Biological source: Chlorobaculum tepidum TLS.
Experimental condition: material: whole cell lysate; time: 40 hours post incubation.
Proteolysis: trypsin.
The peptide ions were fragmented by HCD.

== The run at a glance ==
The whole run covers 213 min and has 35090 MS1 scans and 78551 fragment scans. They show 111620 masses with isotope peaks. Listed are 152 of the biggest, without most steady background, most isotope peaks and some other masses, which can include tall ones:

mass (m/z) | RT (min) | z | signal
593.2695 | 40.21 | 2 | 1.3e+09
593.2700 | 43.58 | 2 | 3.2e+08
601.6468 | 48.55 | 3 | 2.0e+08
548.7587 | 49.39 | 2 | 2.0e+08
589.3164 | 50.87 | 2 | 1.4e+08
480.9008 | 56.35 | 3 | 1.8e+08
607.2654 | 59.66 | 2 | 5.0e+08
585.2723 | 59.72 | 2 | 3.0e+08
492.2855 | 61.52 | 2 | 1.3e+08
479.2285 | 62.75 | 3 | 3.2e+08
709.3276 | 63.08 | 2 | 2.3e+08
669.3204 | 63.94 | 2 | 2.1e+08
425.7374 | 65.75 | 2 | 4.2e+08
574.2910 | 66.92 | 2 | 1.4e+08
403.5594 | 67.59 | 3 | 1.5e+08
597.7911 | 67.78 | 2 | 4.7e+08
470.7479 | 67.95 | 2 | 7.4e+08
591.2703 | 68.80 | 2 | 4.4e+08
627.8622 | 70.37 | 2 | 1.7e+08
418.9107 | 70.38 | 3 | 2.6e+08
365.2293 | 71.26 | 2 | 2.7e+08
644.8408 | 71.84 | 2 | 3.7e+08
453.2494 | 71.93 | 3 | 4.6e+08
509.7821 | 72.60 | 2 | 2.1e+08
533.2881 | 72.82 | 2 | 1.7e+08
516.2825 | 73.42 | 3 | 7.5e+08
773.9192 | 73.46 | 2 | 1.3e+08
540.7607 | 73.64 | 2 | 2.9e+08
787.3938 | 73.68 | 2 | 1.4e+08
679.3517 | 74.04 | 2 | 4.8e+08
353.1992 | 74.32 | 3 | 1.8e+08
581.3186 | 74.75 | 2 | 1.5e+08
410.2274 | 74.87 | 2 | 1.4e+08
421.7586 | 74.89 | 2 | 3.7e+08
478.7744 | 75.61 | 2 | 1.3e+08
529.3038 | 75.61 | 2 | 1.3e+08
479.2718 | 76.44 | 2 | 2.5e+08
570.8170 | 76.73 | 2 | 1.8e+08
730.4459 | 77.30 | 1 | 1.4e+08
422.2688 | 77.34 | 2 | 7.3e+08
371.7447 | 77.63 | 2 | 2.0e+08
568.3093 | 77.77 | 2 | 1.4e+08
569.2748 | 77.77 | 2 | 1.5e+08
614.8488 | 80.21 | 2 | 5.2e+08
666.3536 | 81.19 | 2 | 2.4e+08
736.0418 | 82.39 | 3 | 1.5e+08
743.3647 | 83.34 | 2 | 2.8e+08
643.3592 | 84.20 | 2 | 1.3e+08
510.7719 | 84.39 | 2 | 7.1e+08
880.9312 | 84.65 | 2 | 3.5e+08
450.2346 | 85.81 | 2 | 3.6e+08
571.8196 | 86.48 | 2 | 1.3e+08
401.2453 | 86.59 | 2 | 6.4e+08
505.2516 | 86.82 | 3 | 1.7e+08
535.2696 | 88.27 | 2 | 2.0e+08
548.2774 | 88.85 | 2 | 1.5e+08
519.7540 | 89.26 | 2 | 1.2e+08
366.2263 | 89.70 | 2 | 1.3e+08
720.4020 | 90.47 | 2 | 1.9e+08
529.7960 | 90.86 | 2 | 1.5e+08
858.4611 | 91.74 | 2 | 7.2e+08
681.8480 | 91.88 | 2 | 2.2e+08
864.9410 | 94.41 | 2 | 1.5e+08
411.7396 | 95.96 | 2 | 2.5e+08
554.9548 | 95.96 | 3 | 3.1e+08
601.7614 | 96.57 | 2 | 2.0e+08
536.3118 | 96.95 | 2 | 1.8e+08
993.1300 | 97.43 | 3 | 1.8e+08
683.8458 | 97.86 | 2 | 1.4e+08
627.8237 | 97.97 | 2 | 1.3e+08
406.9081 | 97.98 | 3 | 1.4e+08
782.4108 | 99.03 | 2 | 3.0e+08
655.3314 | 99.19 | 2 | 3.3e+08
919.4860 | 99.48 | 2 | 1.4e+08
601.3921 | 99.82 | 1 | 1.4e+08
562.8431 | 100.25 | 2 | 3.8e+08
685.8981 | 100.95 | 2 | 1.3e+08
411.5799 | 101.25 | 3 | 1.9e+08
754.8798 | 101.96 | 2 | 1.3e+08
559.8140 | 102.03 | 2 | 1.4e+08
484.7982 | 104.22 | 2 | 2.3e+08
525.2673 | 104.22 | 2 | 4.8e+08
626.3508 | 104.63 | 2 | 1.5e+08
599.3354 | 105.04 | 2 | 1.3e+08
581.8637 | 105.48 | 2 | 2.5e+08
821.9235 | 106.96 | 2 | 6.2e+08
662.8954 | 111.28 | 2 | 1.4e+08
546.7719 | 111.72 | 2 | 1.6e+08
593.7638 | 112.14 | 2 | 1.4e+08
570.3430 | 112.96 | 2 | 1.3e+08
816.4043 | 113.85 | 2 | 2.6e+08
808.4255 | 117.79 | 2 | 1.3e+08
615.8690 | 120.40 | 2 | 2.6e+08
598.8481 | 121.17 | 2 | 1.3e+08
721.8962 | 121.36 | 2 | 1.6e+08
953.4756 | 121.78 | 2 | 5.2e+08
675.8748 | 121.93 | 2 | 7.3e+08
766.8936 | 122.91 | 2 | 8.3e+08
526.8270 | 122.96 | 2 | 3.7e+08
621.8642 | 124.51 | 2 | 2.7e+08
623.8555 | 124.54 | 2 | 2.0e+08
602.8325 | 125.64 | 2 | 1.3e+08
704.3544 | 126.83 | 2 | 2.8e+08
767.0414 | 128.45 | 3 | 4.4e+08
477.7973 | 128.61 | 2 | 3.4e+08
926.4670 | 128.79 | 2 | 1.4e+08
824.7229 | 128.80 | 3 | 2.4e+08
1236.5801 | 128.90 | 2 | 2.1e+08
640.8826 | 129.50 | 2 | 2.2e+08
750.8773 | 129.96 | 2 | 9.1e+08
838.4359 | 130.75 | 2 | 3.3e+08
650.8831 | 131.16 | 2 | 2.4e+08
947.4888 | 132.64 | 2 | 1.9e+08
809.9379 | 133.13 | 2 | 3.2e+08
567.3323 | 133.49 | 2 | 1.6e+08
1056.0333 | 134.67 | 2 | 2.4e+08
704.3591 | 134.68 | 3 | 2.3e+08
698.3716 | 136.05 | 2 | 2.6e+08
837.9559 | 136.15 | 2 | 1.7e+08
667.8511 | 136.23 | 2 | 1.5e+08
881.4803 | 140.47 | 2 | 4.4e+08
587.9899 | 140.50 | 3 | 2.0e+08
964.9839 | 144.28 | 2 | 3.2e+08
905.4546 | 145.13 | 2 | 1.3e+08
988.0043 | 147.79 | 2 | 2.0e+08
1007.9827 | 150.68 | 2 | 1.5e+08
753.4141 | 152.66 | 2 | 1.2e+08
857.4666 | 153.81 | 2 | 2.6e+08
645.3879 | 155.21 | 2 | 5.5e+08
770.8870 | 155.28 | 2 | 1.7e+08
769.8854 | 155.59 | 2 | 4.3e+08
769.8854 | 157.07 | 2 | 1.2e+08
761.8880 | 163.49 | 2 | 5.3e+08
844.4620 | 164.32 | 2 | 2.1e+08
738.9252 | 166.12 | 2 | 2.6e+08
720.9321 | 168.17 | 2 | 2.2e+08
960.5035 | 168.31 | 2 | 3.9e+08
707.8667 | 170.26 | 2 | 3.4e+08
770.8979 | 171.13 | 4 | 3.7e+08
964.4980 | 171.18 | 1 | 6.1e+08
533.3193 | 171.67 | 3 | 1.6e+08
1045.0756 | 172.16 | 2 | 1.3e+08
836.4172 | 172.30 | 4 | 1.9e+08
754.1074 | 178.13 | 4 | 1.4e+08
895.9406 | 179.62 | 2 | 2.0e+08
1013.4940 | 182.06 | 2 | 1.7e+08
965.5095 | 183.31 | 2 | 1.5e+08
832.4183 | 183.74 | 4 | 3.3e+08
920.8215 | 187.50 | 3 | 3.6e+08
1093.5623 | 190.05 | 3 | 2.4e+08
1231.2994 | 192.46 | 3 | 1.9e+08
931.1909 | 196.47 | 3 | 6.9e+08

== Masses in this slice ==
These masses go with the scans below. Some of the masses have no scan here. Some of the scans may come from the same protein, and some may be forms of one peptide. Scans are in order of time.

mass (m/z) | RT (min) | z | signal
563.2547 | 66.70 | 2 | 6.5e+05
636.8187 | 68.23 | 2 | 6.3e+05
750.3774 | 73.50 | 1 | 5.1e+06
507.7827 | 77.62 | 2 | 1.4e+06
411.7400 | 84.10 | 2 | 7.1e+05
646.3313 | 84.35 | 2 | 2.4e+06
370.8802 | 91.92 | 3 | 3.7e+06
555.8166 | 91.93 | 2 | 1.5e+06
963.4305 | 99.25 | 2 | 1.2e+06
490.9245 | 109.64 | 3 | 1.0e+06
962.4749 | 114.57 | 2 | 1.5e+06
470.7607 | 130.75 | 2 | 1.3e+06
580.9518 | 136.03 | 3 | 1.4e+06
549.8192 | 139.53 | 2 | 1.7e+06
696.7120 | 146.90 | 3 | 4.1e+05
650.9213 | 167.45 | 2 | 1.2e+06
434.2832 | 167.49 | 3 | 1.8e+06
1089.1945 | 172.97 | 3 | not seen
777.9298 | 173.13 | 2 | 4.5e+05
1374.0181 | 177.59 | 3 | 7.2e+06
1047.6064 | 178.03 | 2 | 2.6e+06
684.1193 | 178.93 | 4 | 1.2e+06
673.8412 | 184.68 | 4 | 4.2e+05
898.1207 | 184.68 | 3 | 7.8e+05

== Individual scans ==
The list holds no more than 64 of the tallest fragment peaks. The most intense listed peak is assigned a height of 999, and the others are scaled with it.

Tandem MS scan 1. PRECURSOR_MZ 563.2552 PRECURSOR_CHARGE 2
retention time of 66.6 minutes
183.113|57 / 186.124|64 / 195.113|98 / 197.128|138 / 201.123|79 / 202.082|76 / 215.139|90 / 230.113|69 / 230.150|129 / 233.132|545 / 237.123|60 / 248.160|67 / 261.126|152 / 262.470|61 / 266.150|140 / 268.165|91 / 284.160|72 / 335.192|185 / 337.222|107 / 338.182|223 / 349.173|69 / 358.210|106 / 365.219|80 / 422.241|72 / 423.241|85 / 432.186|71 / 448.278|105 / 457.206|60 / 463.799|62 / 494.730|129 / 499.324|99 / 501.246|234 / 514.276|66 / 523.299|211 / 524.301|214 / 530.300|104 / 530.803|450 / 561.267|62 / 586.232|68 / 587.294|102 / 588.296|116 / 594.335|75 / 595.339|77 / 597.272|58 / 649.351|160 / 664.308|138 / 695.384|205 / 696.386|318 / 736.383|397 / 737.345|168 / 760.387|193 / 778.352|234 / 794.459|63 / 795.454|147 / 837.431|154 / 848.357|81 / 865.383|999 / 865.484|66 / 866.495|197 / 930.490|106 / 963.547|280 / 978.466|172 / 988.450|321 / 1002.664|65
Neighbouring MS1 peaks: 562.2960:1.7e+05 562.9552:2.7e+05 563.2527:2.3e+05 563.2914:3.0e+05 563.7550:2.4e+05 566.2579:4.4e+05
What each peak is: 865.383 y6 | 233.132 a2 | 778.352 y5 | 501.246 y3 | 338.182 y2 | 978.466 y7 | 261.126 b2 | 197.128 b2-CH4SO | 664.308 y4 | 848.357 y6-NH3 | 284.160 b3-CH4SO | 561.267 b5-CH4SO
Call: M[+15.9949]LSNYYYR
ID confidence: 99%
From: Fido domain-containing protein (CT2139, Q8KAL7)
Probably co-isolated: TKQTYDLTSSNLSTK (3+, m/z 562.96): 230.150 b2 | 248.160 y2 | 335.192 y3 | 358.210 b3 | 448.278 y4 | 649.351 y6 | 736.383 y7 | 737.345 b6 | 837.431 y8

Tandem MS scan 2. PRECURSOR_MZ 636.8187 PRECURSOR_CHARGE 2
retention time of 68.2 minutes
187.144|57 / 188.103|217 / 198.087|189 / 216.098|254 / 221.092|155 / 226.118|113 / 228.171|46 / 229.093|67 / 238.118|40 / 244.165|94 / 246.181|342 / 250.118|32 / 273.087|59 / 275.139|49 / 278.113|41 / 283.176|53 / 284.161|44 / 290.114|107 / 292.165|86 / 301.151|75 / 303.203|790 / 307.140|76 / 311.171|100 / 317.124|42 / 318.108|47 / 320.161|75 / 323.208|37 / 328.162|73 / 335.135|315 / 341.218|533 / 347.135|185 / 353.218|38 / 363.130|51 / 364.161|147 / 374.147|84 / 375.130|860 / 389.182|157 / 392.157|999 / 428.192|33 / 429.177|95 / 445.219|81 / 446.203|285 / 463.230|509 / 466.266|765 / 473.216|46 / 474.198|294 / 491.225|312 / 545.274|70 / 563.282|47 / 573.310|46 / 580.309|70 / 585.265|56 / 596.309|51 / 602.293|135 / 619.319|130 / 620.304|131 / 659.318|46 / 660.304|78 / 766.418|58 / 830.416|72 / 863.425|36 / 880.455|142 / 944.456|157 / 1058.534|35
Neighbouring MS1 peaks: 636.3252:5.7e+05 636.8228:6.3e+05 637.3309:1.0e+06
What each peak is: none
Call: no confident match

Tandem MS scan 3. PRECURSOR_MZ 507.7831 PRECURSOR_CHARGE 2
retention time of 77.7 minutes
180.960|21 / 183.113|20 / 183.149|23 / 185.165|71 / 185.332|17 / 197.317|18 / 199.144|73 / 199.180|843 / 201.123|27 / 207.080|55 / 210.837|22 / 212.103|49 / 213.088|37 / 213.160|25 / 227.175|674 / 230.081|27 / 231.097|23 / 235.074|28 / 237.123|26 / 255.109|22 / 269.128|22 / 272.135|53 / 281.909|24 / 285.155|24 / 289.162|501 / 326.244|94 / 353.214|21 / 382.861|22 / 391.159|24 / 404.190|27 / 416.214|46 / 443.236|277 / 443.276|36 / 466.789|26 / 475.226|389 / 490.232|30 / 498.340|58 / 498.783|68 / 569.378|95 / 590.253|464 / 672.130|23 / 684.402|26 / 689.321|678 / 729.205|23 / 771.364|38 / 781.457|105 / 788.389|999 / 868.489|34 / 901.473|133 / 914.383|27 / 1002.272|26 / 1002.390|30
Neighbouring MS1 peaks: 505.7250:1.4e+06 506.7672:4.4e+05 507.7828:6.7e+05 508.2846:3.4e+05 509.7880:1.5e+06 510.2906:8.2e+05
What each peak is: 788.389 y7 | 199.180 a2 | 689.321 y6 | 227.175 b2 | 289.162 y2 | 590.253 y5 | 475.226 y4 | 901.473 y8 | 326.244 b3 | 199.144 VV internal | 185.165 LV-CO internal | 498.783 parent-H2O++ | 272.135 y2-NH3 | 771.364 y7-NH3 | 404.190 y3 | 213.160 LV internal
Call: LLVVDADNR
ID confidence: 99%
From: Fido domain-containing protein (CT2139, Q8KAL7)
Probably co-isolated: M[+15.9949]SPDAPIIR (2+, m/z 508.27): 235.074 b2 | 498.340 y4 | 569.378 y5 | 684.402 y6 | 781.457 y7 | 868.489 y8

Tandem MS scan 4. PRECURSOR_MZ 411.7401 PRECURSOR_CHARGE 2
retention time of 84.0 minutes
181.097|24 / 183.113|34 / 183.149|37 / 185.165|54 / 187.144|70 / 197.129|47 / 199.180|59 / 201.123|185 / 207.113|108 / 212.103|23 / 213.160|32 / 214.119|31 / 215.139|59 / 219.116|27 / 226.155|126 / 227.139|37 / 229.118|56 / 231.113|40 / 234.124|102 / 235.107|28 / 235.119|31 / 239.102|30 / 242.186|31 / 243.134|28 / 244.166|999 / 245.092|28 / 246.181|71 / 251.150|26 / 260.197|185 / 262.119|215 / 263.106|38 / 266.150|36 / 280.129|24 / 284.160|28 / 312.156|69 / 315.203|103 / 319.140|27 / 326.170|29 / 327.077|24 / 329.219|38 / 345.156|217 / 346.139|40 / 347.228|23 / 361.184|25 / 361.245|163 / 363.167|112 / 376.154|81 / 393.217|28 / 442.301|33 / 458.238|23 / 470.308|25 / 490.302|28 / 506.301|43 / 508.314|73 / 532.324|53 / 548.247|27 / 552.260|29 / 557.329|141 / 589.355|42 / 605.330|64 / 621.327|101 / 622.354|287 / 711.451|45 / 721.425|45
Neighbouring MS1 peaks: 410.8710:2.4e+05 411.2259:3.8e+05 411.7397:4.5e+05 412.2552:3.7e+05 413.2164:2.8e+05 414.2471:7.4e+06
What each peak is: 622.354 y5 | 345.156 NFT-H2O internal | 201.123 b2 | 260.197 y2 | 361.245 y3 | 363.167 NFT internal | 508.314 y4 | 605.330 y5-NH3 | 721.425 y6 | 183.113 b2-H2O | 242.186 y2-H2O | 490.302 y4-H2O | 361.184 VNF internal
Call: TVNFTLK
ID confidence: 99%
From: Coenzyme Q-binding protein COQ10 START domain-containing protein (CT0537, Q8KEZ5)

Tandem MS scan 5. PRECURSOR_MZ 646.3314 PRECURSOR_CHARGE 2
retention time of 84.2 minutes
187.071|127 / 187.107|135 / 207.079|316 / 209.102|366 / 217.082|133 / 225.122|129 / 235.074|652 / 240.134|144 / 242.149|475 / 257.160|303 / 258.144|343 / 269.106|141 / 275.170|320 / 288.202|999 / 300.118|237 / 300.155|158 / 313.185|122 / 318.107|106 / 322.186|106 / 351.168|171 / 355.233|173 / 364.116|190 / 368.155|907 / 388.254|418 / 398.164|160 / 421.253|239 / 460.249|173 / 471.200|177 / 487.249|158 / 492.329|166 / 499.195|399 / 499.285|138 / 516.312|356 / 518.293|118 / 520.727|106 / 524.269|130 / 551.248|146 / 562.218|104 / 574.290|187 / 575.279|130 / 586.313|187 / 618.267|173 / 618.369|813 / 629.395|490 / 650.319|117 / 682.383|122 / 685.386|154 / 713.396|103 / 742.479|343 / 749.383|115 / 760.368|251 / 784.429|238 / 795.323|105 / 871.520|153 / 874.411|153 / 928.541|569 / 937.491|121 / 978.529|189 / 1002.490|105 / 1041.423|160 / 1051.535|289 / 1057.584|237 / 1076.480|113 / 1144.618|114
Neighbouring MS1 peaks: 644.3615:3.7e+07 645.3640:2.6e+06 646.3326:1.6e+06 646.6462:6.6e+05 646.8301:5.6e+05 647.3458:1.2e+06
What each peak is: 235.074 b2 | 928.541 y8 | 629.395 y5 | 388.254 y3 | 516.312 y4 | 258.144 y2-NH3 | 742.479 y6 | 275.170 y2 | 207.079 a2 | 257.160 y2-H2O | 1057.584 y9 | 300.118 b3-CH4SO | 364.116 b3 | 355.233 ILQ internal | 300.155 GEI internal | 871.520 y7 | 499.285 y4-NH3 | 1144.618 y10
Call: M[+15.9949]SEGEILQIQK
ID confidence: 99%
From: Polyprenyl synthetase (CT1206, Q8KD49)

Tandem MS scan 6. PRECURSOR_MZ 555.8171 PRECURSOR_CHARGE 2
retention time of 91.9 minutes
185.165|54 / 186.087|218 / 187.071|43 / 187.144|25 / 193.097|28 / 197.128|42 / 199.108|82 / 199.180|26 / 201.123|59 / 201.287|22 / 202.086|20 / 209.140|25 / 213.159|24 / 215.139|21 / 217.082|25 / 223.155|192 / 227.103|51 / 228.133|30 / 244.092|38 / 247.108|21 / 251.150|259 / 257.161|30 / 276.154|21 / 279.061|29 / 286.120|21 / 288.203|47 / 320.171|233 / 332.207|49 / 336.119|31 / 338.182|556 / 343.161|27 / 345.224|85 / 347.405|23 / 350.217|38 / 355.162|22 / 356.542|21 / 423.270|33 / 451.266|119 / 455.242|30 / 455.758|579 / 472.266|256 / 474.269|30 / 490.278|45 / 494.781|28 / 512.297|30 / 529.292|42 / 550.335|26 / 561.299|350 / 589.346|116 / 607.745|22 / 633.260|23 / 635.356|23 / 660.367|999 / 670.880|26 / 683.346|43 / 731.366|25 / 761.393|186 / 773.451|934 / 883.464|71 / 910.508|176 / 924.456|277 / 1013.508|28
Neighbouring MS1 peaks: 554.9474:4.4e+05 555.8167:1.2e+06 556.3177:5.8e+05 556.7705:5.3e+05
What each peak is: 660.367 y6 | 773.451 y7 | 455.758 y8++ | 338.182 b3 | 561.299 y5 | 251.150 LH internal | 320.171 b3-H2O | 223.155 LH-CO internal | 910.508 y8 | 451.266 b4 | 345.224 y3 | 201.123 b2 | 185.165 LV-CO internal | 350.217 HLV internal | 423.270 a4 | 257.161 y2-NH3 | 474.269 y4 | 512.297 y9++ | 550.335 b5 | 217.082 SE internal | 213.159 LV internal
Call: SLHLVSEAVR
ID confidence: 99%
From: Polyprenyl synthetase (CT1206, Q8KD49)

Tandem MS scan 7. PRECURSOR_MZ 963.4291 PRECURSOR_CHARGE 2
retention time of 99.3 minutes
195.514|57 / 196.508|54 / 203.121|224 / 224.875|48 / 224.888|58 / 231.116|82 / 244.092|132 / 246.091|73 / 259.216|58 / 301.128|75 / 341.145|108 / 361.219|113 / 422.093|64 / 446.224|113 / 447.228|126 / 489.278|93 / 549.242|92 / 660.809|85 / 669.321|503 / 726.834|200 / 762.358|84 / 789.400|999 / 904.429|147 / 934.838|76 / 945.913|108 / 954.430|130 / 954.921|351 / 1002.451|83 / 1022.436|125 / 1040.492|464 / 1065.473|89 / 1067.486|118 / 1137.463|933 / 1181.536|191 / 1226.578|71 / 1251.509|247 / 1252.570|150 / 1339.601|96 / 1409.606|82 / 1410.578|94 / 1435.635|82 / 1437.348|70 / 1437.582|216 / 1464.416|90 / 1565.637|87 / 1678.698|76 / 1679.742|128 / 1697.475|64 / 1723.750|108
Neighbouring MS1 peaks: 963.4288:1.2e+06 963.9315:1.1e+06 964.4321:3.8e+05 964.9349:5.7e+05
What each peak is: none
Call: none found

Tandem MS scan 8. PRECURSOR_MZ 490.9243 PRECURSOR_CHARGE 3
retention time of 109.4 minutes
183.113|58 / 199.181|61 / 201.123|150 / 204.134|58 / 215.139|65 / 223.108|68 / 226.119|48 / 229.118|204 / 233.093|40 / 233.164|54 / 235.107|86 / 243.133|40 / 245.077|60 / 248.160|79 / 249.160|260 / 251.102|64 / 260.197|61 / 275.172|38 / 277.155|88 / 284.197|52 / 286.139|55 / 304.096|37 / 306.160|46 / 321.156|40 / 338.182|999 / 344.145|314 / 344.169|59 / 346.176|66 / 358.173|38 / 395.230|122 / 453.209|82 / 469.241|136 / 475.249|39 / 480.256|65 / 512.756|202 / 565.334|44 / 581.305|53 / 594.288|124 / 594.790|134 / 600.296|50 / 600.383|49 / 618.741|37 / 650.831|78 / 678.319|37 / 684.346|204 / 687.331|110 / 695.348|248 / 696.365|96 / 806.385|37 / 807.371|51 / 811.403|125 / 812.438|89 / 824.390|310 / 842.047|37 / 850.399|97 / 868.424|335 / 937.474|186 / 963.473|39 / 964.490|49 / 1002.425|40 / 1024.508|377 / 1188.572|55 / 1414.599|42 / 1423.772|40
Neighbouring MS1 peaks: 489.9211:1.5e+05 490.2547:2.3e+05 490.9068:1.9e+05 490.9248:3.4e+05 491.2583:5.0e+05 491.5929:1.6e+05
What each peak is: 338.182 y2 | 1024.508 y8 | 824.390 y6 | 249.160 LY-CO internal | 695.348 y5 | 512.756 y8++ | 937.474 y7 | 201.123 SL internal | 469.241 y7++ | 594.790 y9++ 13C | 594.288 y9++ | 277.155 LY internal | 453.209 y3 | 650.831 y10++ | 223.108 YS-CO internal | 215.139 LE-CO internal | 251.102 YS internal | 183.113 SL-H2O internal | 581.305 y4 | 284.197 b3 | 807.371 y6-NH3 | 233.093 YS-H2O internal | 321.156 y2-NH3 | 243.133 LE internal | 358.173 NKD internal | 678.319 y5-NH3 | 806.385 y6-H2O
Call: GLLYSLENKDYR
ID confidence: 99%
From: Polyprenyl synthetase (CT1206, Q8KD49)
Probably co-isolated: IGDMGLFTK (2+, m/z 491.26): 248.160 y2 | 286.139 b3 | 395.230 y3 | 565.334 y5 | 811.403 y7 | 868.424 y8

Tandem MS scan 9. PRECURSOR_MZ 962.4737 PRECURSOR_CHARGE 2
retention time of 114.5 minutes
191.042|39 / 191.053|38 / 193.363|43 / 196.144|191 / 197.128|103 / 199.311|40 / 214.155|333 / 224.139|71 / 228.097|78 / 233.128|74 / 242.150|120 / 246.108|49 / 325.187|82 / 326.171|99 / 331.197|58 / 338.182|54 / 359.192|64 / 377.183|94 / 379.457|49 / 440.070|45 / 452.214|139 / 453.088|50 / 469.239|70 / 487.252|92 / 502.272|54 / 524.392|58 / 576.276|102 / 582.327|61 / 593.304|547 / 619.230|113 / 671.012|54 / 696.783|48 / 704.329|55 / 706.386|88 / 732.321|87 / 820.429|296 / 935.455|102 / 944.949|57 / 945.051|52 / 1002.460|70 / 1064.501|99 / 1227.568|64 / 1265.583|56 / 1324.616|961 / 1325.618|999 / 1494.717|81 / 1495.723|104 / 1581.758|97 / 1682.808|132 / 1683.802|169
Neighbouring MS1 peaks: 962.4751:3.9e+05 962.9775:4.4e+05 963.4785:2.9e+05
What each peak is: 1325.618 y11 13C | 1324.616 y11 | 593.304 y5 | 214.155 a2 | 820.429 y7 | 1683.802 y15 13C | 1682.808 y15 | 242.150 b2 | 1495.723 y13 13C | 576.276 y5-NH3 | 935.455 y8 | 1064.501 y9 | 326.171 b3-NH3 | 1581.758 y14 | 487.252 b5 | 706.386 y6 | 732.321 PYEDNI internal | 325.187 b3-H2O | 1494.717 y13 | 228.097 TSG-H2O internal | 224.139 b2-H2O | 469.239 b5-H2O | 1227.568 y10 | 359.192 ITSG internal | 582.327 b6-H2O | 338.182 y2 | 246.108 TSG internal
Call: QITSGLPYEDNIPGTYR
ID confidence: 99%
From: Fido domain-containing protein (CT2139, Q8KAL7)

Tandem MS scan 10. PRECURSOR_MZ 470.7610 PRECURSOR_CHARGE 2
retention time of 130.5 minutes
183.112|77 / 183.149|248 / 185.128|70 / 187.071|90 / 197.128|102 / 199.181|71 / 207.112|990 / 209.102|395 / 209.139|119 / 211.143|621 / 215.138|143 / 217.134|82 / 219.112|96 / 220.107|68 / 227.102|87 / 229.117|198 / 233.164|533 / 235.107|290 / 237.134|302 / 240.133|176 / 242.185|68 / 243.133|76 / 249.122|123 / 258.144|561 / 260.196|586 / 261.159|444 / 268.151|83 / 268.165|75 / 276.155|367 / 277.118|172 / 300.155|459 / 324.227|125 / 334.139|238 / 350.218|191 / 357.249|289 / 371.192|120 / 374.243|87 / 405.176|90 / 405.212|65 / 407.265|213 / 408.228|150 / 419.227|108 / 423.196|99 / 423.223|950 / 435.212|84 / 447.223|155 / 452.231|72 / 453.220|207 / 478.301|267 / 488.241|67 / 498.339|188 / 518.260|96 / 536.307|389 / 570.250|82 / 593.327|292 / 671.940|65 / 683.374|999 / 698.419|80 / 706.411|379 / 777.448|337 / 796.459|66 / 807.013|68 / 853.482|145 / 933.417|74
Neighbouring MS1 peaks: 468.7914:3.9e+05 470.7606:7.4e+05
What each peak is: 683.374 y5 | 423.223 y3 | 258.144 b3 | 536.307 y4 | 276.155 y2 | 240.133 b3-H2O | 408.228 FIF internal | 853.482 y7 | 374.243 IFI internal | 796.459 y6 | 405.212 b4
Call: SGIFIFEK
ID confidence: 99%
From: Coenzyme Q-binding protein COQ10 START domain-containing protein (CT0537, Q8KEZ5)

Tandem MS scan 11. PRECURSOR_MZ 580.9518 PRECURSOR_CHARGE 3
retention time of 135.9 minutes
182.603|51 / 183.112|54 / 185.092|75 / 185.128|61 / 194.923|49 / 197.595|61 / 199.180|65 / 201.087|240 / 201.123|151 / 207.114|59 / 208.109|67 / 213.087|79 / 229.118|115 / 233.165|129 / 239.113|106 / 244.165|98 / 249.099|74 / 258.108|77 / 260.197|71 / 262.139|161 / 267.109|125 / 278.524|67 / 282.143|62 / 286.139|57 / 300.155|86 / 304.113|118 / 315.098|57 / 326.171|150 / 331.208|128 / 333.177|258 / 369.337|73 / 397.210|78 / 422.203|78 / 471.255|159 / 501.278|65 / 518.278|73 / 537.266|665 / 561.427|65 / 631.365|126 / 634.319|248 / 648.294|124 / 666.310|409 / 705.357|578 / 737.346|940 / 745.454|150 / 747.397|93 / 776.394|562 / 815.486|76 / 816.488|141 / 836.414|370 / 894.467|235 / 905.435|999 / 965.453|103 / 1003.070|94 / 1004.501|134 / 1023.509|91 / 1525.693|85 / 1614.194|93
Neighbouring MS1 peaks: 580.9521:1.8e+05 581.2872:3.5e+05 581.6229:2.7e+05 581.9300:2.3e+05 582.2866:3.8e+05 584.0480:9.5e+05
What each peak is: 905.435 b9 | 737.346 y7 | 537.266 y5 | 705.357 b7 | 776.394 b8 | 666.310 y6 | 836.414 y8 | 333.177 y3 | 634.319 b6 | 201.087 AE internal | 262.139 y2 | 471.255 b5 | 201.123 LD-CO internal | 1004.501 b10 | 648.294 y6-H2O | 229.118 LD internal | 965.453 y9 | 300.155 AEV internal | 258.108 AEG internal | 282.143 AEV-H2O internal | 286.139 GLD internal
Call: KGGLDYAAEVAEGFADK
ID confidence: 99%
From: Polyprenyl synthetase (CT1206, Q8KD49)

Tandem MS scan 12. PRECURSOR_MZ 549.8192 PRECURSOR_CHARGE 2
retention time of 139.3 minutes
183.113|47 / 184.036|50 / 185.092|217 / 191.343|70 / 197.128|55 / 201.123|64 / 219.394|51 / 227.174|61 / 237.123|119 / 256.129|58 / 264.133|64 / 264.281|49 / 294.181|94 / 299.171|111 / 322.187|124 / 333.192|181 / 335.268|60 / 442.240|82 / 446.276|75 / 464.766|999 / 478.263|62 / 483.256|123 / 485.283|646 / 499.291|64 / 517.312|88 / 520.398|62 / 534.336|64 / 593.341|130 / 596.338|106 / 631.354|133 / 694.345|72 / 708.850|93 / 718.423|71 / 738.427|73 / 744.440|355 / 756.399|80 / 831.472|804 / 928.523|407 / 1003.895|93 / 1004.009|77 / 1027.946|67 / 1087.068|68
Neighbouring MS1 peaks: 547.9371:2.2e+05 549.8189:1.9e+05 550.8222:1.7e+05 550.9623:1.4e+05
What each peak is: 464.766 y8++ | 831.472 y7 | 928.523 y8 | 744.440 y6 | 185.092 PS internal | 333.192 y2 | 631.354 y5 | 483.256 PSINA internal | 299.171 INA internal | 596.338 PSINAL internal | 517.312 y4 | 446.276 y3 | 201.123 SI internal | 183.113 SI-H2O internal
Call: GIPSINALWK
ID confidence: 99%
From: Polyprenyl synthetase (CT1206, Q8KD49)

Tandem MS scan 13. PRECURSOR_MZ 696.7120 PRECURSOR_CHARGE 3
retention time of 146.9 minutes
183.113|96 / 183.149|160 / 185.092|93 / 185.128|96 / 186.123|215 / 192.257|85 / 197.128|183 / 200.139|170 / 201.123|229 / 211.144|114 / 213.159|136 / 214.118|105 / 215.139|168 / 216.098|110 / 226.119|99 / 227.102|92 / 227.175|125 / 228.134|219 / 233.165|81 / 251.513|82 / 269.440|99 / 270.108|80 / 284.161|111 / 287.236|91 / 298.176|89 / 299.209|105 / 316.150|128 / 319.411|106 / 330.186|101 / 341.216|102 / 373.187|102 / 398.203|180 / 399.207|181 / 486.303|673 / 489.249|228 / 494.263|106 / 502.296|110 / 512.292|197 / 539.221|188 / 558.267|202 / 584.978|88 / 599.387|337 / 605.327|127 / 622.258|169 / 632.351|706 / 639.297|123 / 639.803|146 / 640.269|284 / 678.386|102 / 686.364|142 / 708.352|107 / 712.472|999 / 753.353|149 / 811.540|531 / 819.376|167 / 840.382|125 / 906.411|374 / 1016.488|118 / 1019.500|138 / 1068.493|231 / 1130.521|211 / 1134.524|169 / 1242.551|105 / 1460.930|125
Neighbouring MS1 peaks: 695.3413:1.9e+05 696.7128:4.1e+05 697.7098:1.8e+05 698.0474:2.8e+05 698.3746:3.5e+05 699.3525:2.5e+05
What each peak is: 712.472 y6 | 486.303 y4 | 811.540 y7 | 599.387 y5 | 186.123 b2 | 1130.521 b11 | 639.803 b12++ 13C | 686.364 b7 | 639.297 b12++ | 1016.488 b10 | 373.187 GPAF internal | 226.119 GPA internal
Call: KGPAFGQSQDNFVLIPITR
ID confidence: 90%
From: ABC transporter efflux protein (CT1351, Q8KCR2)

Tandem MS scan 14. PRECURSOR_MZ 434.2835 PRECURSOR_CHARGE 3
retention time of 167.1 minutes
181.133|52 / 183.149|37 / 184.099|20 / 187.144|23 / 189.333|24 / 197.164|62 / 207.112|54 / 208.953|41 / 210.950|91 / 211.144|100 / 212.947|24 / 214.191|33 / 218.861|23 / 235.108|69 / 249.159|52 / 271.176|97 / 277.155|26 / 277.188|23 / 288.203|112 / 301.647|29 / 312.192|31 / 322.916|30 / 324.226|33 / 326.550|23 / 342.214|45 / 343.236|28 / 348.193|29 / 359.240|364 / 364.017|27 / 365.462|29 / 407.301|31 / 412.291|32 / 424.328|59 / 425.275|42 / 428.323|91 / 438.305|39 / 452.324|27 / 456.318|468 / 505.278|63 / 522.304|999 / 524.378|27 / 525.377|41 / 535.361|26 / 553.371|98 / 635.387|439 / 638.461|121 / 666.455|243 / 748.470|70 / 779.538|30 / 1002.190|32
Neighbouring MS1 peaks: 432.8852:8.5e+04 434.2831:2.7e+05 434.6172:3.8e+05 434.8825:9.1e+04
What each peak is: 522.304 y4 | 456.318 b4 | 635.387 y5 | 359.240 y3 | 666.455 b6 | 638.461 a6 | 288.203 y2 | 211.144 LP internal | 553.371 b5 | 271.176 y2-NH3 | 428.323 a4 | 748.470 y6 | 235.108 YA internal | 505.278 y4-NH3 | 207.112 YA-CO internal | 249.159 IY-CO internal | 342.214 y3-NH3 | 425.275 ITLP internal | 525.377 a5 | 438.305 b4-H2O | 183.149 LP-CO internal | 324.226 LPL internal | 214.191 a2 | 312.192 TLP internal | 779.538 b7 | 348.193 IYA internal | 343.236 b3 | 535.361 b5-H2O | 277.155 IY internal | 277.188 b5++
Call: KITLPLIYALR
ID confidence: 99%
From: Polyprenyl synthetase (CT1206, Q8KD49)

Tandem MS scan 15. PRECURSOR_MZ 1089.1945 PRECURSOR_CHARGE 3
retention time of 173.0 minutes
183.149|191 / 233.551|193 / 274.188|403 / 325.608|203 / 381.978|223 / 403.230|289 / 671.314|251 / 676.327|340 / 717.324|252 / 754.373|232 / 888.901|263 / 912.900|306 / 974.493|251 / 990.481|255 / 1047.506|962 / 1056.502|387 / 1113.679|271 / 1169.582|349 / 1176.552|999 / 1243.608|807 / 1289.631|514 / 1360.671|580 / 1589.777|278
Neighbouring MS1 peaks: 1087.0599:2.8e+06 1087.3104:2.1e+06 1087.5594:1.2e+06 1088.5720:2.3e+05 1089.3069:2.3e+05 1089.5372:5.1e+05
What each peak is: 1176.552 y11 | 1047.506 y10 | 1360.671 y13 | 1289.631 y12 | 274.188 y2 | 1056.502 b9 | 1169.582 b10 | 676.327 y6 | 403.230 y3 | 1589.777 y16 | 990.481 y9 | 717.324 b6
Call: WSSQIDPELLYSSVAGTAAIEGNSLSADEVR
ID confidence: 90%
From: Fido domain-containing protein (CT2139, Q8KAL7)

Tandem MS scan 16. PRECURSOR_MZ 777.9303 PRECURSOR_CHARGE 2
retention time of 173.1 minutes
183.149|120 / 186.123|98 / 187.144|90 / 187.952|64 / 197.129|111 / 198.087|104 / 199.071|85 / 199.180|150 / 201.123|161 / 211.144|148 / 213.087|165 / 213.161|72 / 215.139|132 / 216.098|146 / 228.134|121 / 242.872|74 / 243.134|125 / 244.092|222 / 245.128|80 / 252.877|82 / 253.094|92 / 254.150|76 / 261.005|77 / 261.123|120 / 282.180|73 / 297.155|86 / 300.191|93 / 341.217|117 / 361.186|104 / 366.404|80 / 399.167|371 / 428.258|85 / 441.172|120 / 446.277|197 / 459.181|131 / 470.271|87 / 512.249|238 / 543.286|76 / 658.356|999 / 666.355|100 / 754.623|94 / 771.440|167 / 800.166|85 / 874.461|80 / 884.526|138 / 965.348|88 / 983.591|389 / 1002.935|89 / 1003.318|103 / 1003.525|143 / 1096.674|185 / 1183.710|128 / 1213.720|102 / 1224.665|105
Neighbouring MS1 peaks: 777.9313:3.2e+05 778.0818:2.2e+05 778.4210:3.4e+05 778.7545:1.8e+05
What each peak is: 658.356 y5 | 983.591 y8 | 399.167 PDW internal | 512.249 IPDW internal | 244.092 b3 | 446.277 y3 | 1096.674 y9 | 771.440 y6 | 216.098 a3 | 884.526 y7 | 459.181 b5 | 1183.710 y10 | 441.172 b5-H2O | 300.191 SIV internal | 282.180 SIV-H2O internal
Call: DGAQSIVIIPDWLK
ID confidence: 99%
From: Lipoprotein signal peptidase (lspA, Q8KBH7)

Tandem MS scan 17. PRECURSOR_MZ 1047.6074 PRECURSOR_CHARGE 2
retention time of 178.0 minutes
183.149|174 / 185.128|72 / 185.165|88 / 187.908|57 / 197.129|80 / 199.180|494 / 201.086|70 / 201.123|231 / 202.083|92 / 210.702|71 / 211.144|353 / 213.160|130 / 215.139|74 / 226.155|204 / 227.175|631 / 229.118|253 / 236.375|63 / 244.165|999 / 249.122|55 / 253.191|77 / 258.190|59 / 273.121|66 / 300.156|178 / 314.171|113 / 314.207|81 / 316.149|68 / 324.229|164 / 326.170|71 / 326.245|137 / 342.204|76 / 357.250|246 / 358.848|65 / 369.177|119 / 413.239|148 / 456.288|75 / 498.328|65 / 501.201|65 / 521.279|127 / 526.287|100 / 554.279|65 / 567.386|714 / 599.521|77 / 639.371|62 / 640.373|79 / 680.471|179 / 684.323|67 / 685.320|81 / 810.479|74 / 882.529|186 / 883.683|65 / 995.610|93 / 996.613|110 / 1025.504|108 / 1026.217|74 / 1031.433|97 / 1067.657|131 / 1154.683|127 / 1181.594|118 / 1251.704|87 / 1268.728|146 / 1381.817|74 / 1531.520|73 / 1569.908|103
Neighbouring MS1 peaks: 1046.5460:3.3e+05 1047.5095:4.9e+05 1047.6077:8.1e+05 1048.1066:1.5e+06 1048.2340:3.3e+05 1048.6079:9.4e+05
What each peak is: 244.165 y2 | 567.386 y5 | 227.175 b2 | 199.180 a2 | 357.250 y3 | 226.155 y2-H2O | 882.529 y8 | 680.471 y6 | 300.156 VEA internal | 324.229 LPI internal | 413.239 LVEA internal | 326.245 b3 | 996.613 y9 13C | 995.610 y9 | 342.204 LVE internal | 326.170 DLP internal | 316.149 ISD internal | 273.121 NSA internal
Call: LLVEASTLNSAISDLPILPK
ID confidence: 90%
From: Fido domain-containing protein (CT2139, Q8KAL7)

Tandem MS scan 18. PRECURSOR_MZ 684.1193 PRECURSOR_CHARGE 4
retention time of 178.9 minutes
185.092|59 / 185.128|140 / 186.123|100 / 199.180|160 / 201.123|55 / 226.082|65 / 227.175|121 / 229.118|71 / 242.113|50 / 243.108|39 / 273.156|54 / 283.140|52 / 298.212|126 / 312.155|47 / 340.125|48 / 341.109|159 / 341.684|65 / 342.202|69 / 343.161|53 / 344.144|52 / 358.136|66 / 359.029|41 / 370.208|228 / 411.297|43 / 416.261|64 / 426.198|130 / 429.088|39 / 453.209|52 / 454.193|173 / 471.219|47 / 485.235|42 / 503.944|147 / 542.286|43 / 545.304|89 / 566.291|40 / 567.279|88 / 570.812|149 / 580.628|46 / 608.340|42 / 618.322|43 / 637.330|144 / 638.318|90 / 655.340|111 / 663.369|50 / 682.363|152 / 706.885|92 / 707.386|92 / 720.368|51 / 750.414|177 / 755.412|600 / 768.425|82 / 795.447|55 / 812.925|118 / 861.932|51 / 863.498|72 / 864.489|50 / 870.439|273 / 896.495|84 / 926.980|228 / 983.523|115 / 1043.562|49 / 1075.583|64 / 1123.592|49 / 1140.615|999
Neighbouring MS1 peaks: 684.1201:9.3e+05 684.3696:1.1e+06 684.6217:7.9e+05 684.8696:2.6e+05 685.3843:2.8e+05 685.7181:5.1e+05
What each peak is: 1140.615 y9 | 755.412 y13++ | 870.439 y15++ | 370.208 PSGK internal | 926.980 y16++ | 750.414 b7-H2O | 454.193 b4-NH3 | 199.180 LL-CO internal | 341.109 b3-NH3 | 682.363 y5 | 570.812 y9++ | 503.944 y13+++ | 637.330 b6-H2O | 185.128 LA internal | 298.212 LLA internal | 227.175 LL internal | 812.925 y14++ | 983.523 y17++ | 655.340 b6 | 186.123 GK internal | 707.386 y12++ 13C | 706.885 y12++ | 638.318 b6-NH3 | 545.304 y4 | 567.279 b5-NH3 | 896.495 y7 | 768.425 b7 | 863.498 b8-H2O | 229.118 DL internal | 342.202 DLL internal | 358.136 b3 | 226.082 b2-NH3 | 341.684 y5++ | 416.261 y3 | 1075.583 y19++ | 185.092 PS internal | 201.123 DL-CO internal | 795.447 y6 | 273.156 y4++ | 343.161 NDL internal | 344.144 LDD internal | 453.209 b4-H2O | 861.932 y15-NH3++ | 242.113 PSG internal | 864.489 b8-NH3 | 663.369 y11++ | 1043.562 y8 | 1123.592 y9-NH3 | 340.125 b3-H2O | 471.219 b4 | 580.628 y15+++ | 542.286 y14+++ | 411.297 LLAL internal | 618.322 y16+++ | 566.291 b5-H2O | 243.108 b2
Call: QNDLLALLLDDPSGKPFTLHELQR
ID confidence: 99%
From: Fido domain-containing protein (CT2139, Q8KAL7)

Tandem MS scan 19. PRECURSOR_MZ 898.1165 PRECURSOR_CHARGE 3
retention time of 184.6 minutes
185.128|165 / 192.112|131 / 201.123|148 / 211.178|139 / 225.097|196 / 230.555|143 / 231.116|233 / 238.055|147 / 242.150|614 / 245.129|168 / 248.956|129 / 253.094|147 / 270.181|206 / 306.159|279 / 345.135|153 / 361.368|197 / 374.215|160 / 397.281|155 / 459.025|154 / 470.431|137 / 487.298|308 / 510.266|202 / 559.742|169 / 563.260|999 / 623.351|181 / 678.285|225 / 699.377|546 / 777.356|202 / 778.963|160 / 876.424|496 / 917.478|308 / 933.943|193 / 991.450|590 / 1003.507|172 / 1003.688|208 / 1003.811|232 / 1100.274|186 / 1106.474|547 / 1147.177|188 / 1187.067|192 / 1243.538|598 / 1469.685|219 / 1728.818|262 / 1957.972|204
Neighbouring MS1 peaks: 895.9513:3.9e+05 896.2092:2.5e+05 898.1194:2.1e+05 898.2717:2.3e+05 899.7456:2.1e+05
What each peak is: 563.260 y5 | 242.150 b3 | 1243.538 y11 | 991.450 y9 | 1106.474 y10 | 876.424 y8 | 306.159 y2 | 1728.818 y16 | 231.116 MV internal | 678.285 y6 | 777.356 y7 | 225.097 HS internal | 185.128 AI internal | 253.094 HD internal
Call: GAIMVELLHSATLIHDDVVDGAEMR
ID confidence: 90%
From: Polyprenyl synthetase (CT1206, Q8KD49)

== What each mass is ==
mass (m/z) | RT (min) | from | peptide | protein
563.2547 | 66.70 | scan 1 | M[+15.9949]LSNYYYR | Fido domain-containing protein (Q8KAL7)
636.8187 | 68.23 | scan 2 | unknown | -
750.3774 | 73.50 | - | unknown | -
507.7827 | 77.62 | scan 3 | LLVVDADNR | Fido domain-containing protein (Q8KAL7)
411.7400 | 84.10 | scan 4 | TVNFTLK | Coenzyme Q-binding protein COQ10 START domain-containing protein (Q8KEZ5)
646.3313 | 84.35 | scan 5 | M[+15.9949]SEGEILQIQK | Polyprenyl synthetase (Q8KD49)
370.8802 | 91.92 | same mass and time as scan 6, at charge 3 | SLHLVSEAVR | Polyprenyl synthetase (Q8KD49)
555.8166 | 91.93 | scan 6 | SLHLVSEAVR | Polyprenyl synthetase (Q8KD49)
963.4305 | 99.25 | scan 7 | unknown | -
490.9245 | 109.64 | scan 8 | GLLYSLENKDYR | Polyprenyl synthetase (Q8KD49)
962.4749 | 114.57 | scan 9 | QITSGLPYEDNIPGTYR | Fido domain-containing protein (Q8KAL7)
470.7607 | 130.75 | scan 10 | SGIFIFEK | Coenzyme Q-binding protein COQ10 START domain-containing protein (Q8KEZ5)
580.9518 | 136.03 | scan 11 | KGGLDYAAEVAEGFADK | Polyprenyl synthetase (Q8KD49)
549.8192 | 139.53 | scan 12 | GIPSINALWK | Polyprenyl synthetase (Q8KD49)
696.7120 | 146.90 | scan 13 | KGPAFGQSQDNFVLIPITR | ABC transporter efflux protein (Q8KCR2)
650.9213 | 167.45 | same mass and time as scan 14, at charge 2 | KITLPLIYALR | Polyprenyl synthetase (Q8KD49)
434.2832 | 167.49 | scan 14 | KITLPLIYALR | Polyprenyl synthetase (Q8KD49)
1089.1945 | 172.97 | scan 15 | WSSQIDPELLYSSVAGTAAIEGNSLSADEVR | Fido domain-containing protein (Q8KAL7)
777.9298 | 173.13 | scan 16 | DGAQSIVIIPDWLK | lspA
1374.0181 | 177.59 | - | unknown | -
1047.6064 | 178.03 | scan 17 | LLVEASTLNSAISDLPILPK | Fido domain-containing protein (Q8KAL7)
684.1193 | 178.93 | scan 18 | QNDLLALLLDDPSGKPFTLHELQR | Fido domain-containing protein (Q8KAL7)
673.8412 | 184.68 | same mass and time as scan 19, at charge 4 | GAIMVELLHSATLIHDDVVDGAEMR | Polyprenyl synthetase (Q8KD49)
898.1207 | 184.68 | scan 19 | GAIMVELLHSATLIHDDVVDGAEMR | Polyprenyl synthetase (Q8KD49)

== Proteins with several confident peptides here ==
- Scans 1, 3, 9, 15, 17 and 18: 6 peptides of Fido domain-containing protein (CT2139, Q8KAL7). These scans cover residues 26-76, 130-146, 235-242, 309-332 and 360-368 of its 378 residues.
- Scans 4 and 10: 2 peptides of Coenzyme Q-binding protein COQ10 START domain-containing protein (CT0537, Q8KEZ5). These scans cover residues 163-177 of its 259 residues.
- Scans 5, 6, 8, 11, 12, 14 and 19: 7 peptides of Polyprenyl synthetase (CT1206, Q8KD49). These scans cover residues 69-93, 95-104, 119-140, 142-152, 235-245 and 279-295 of its 324 residues.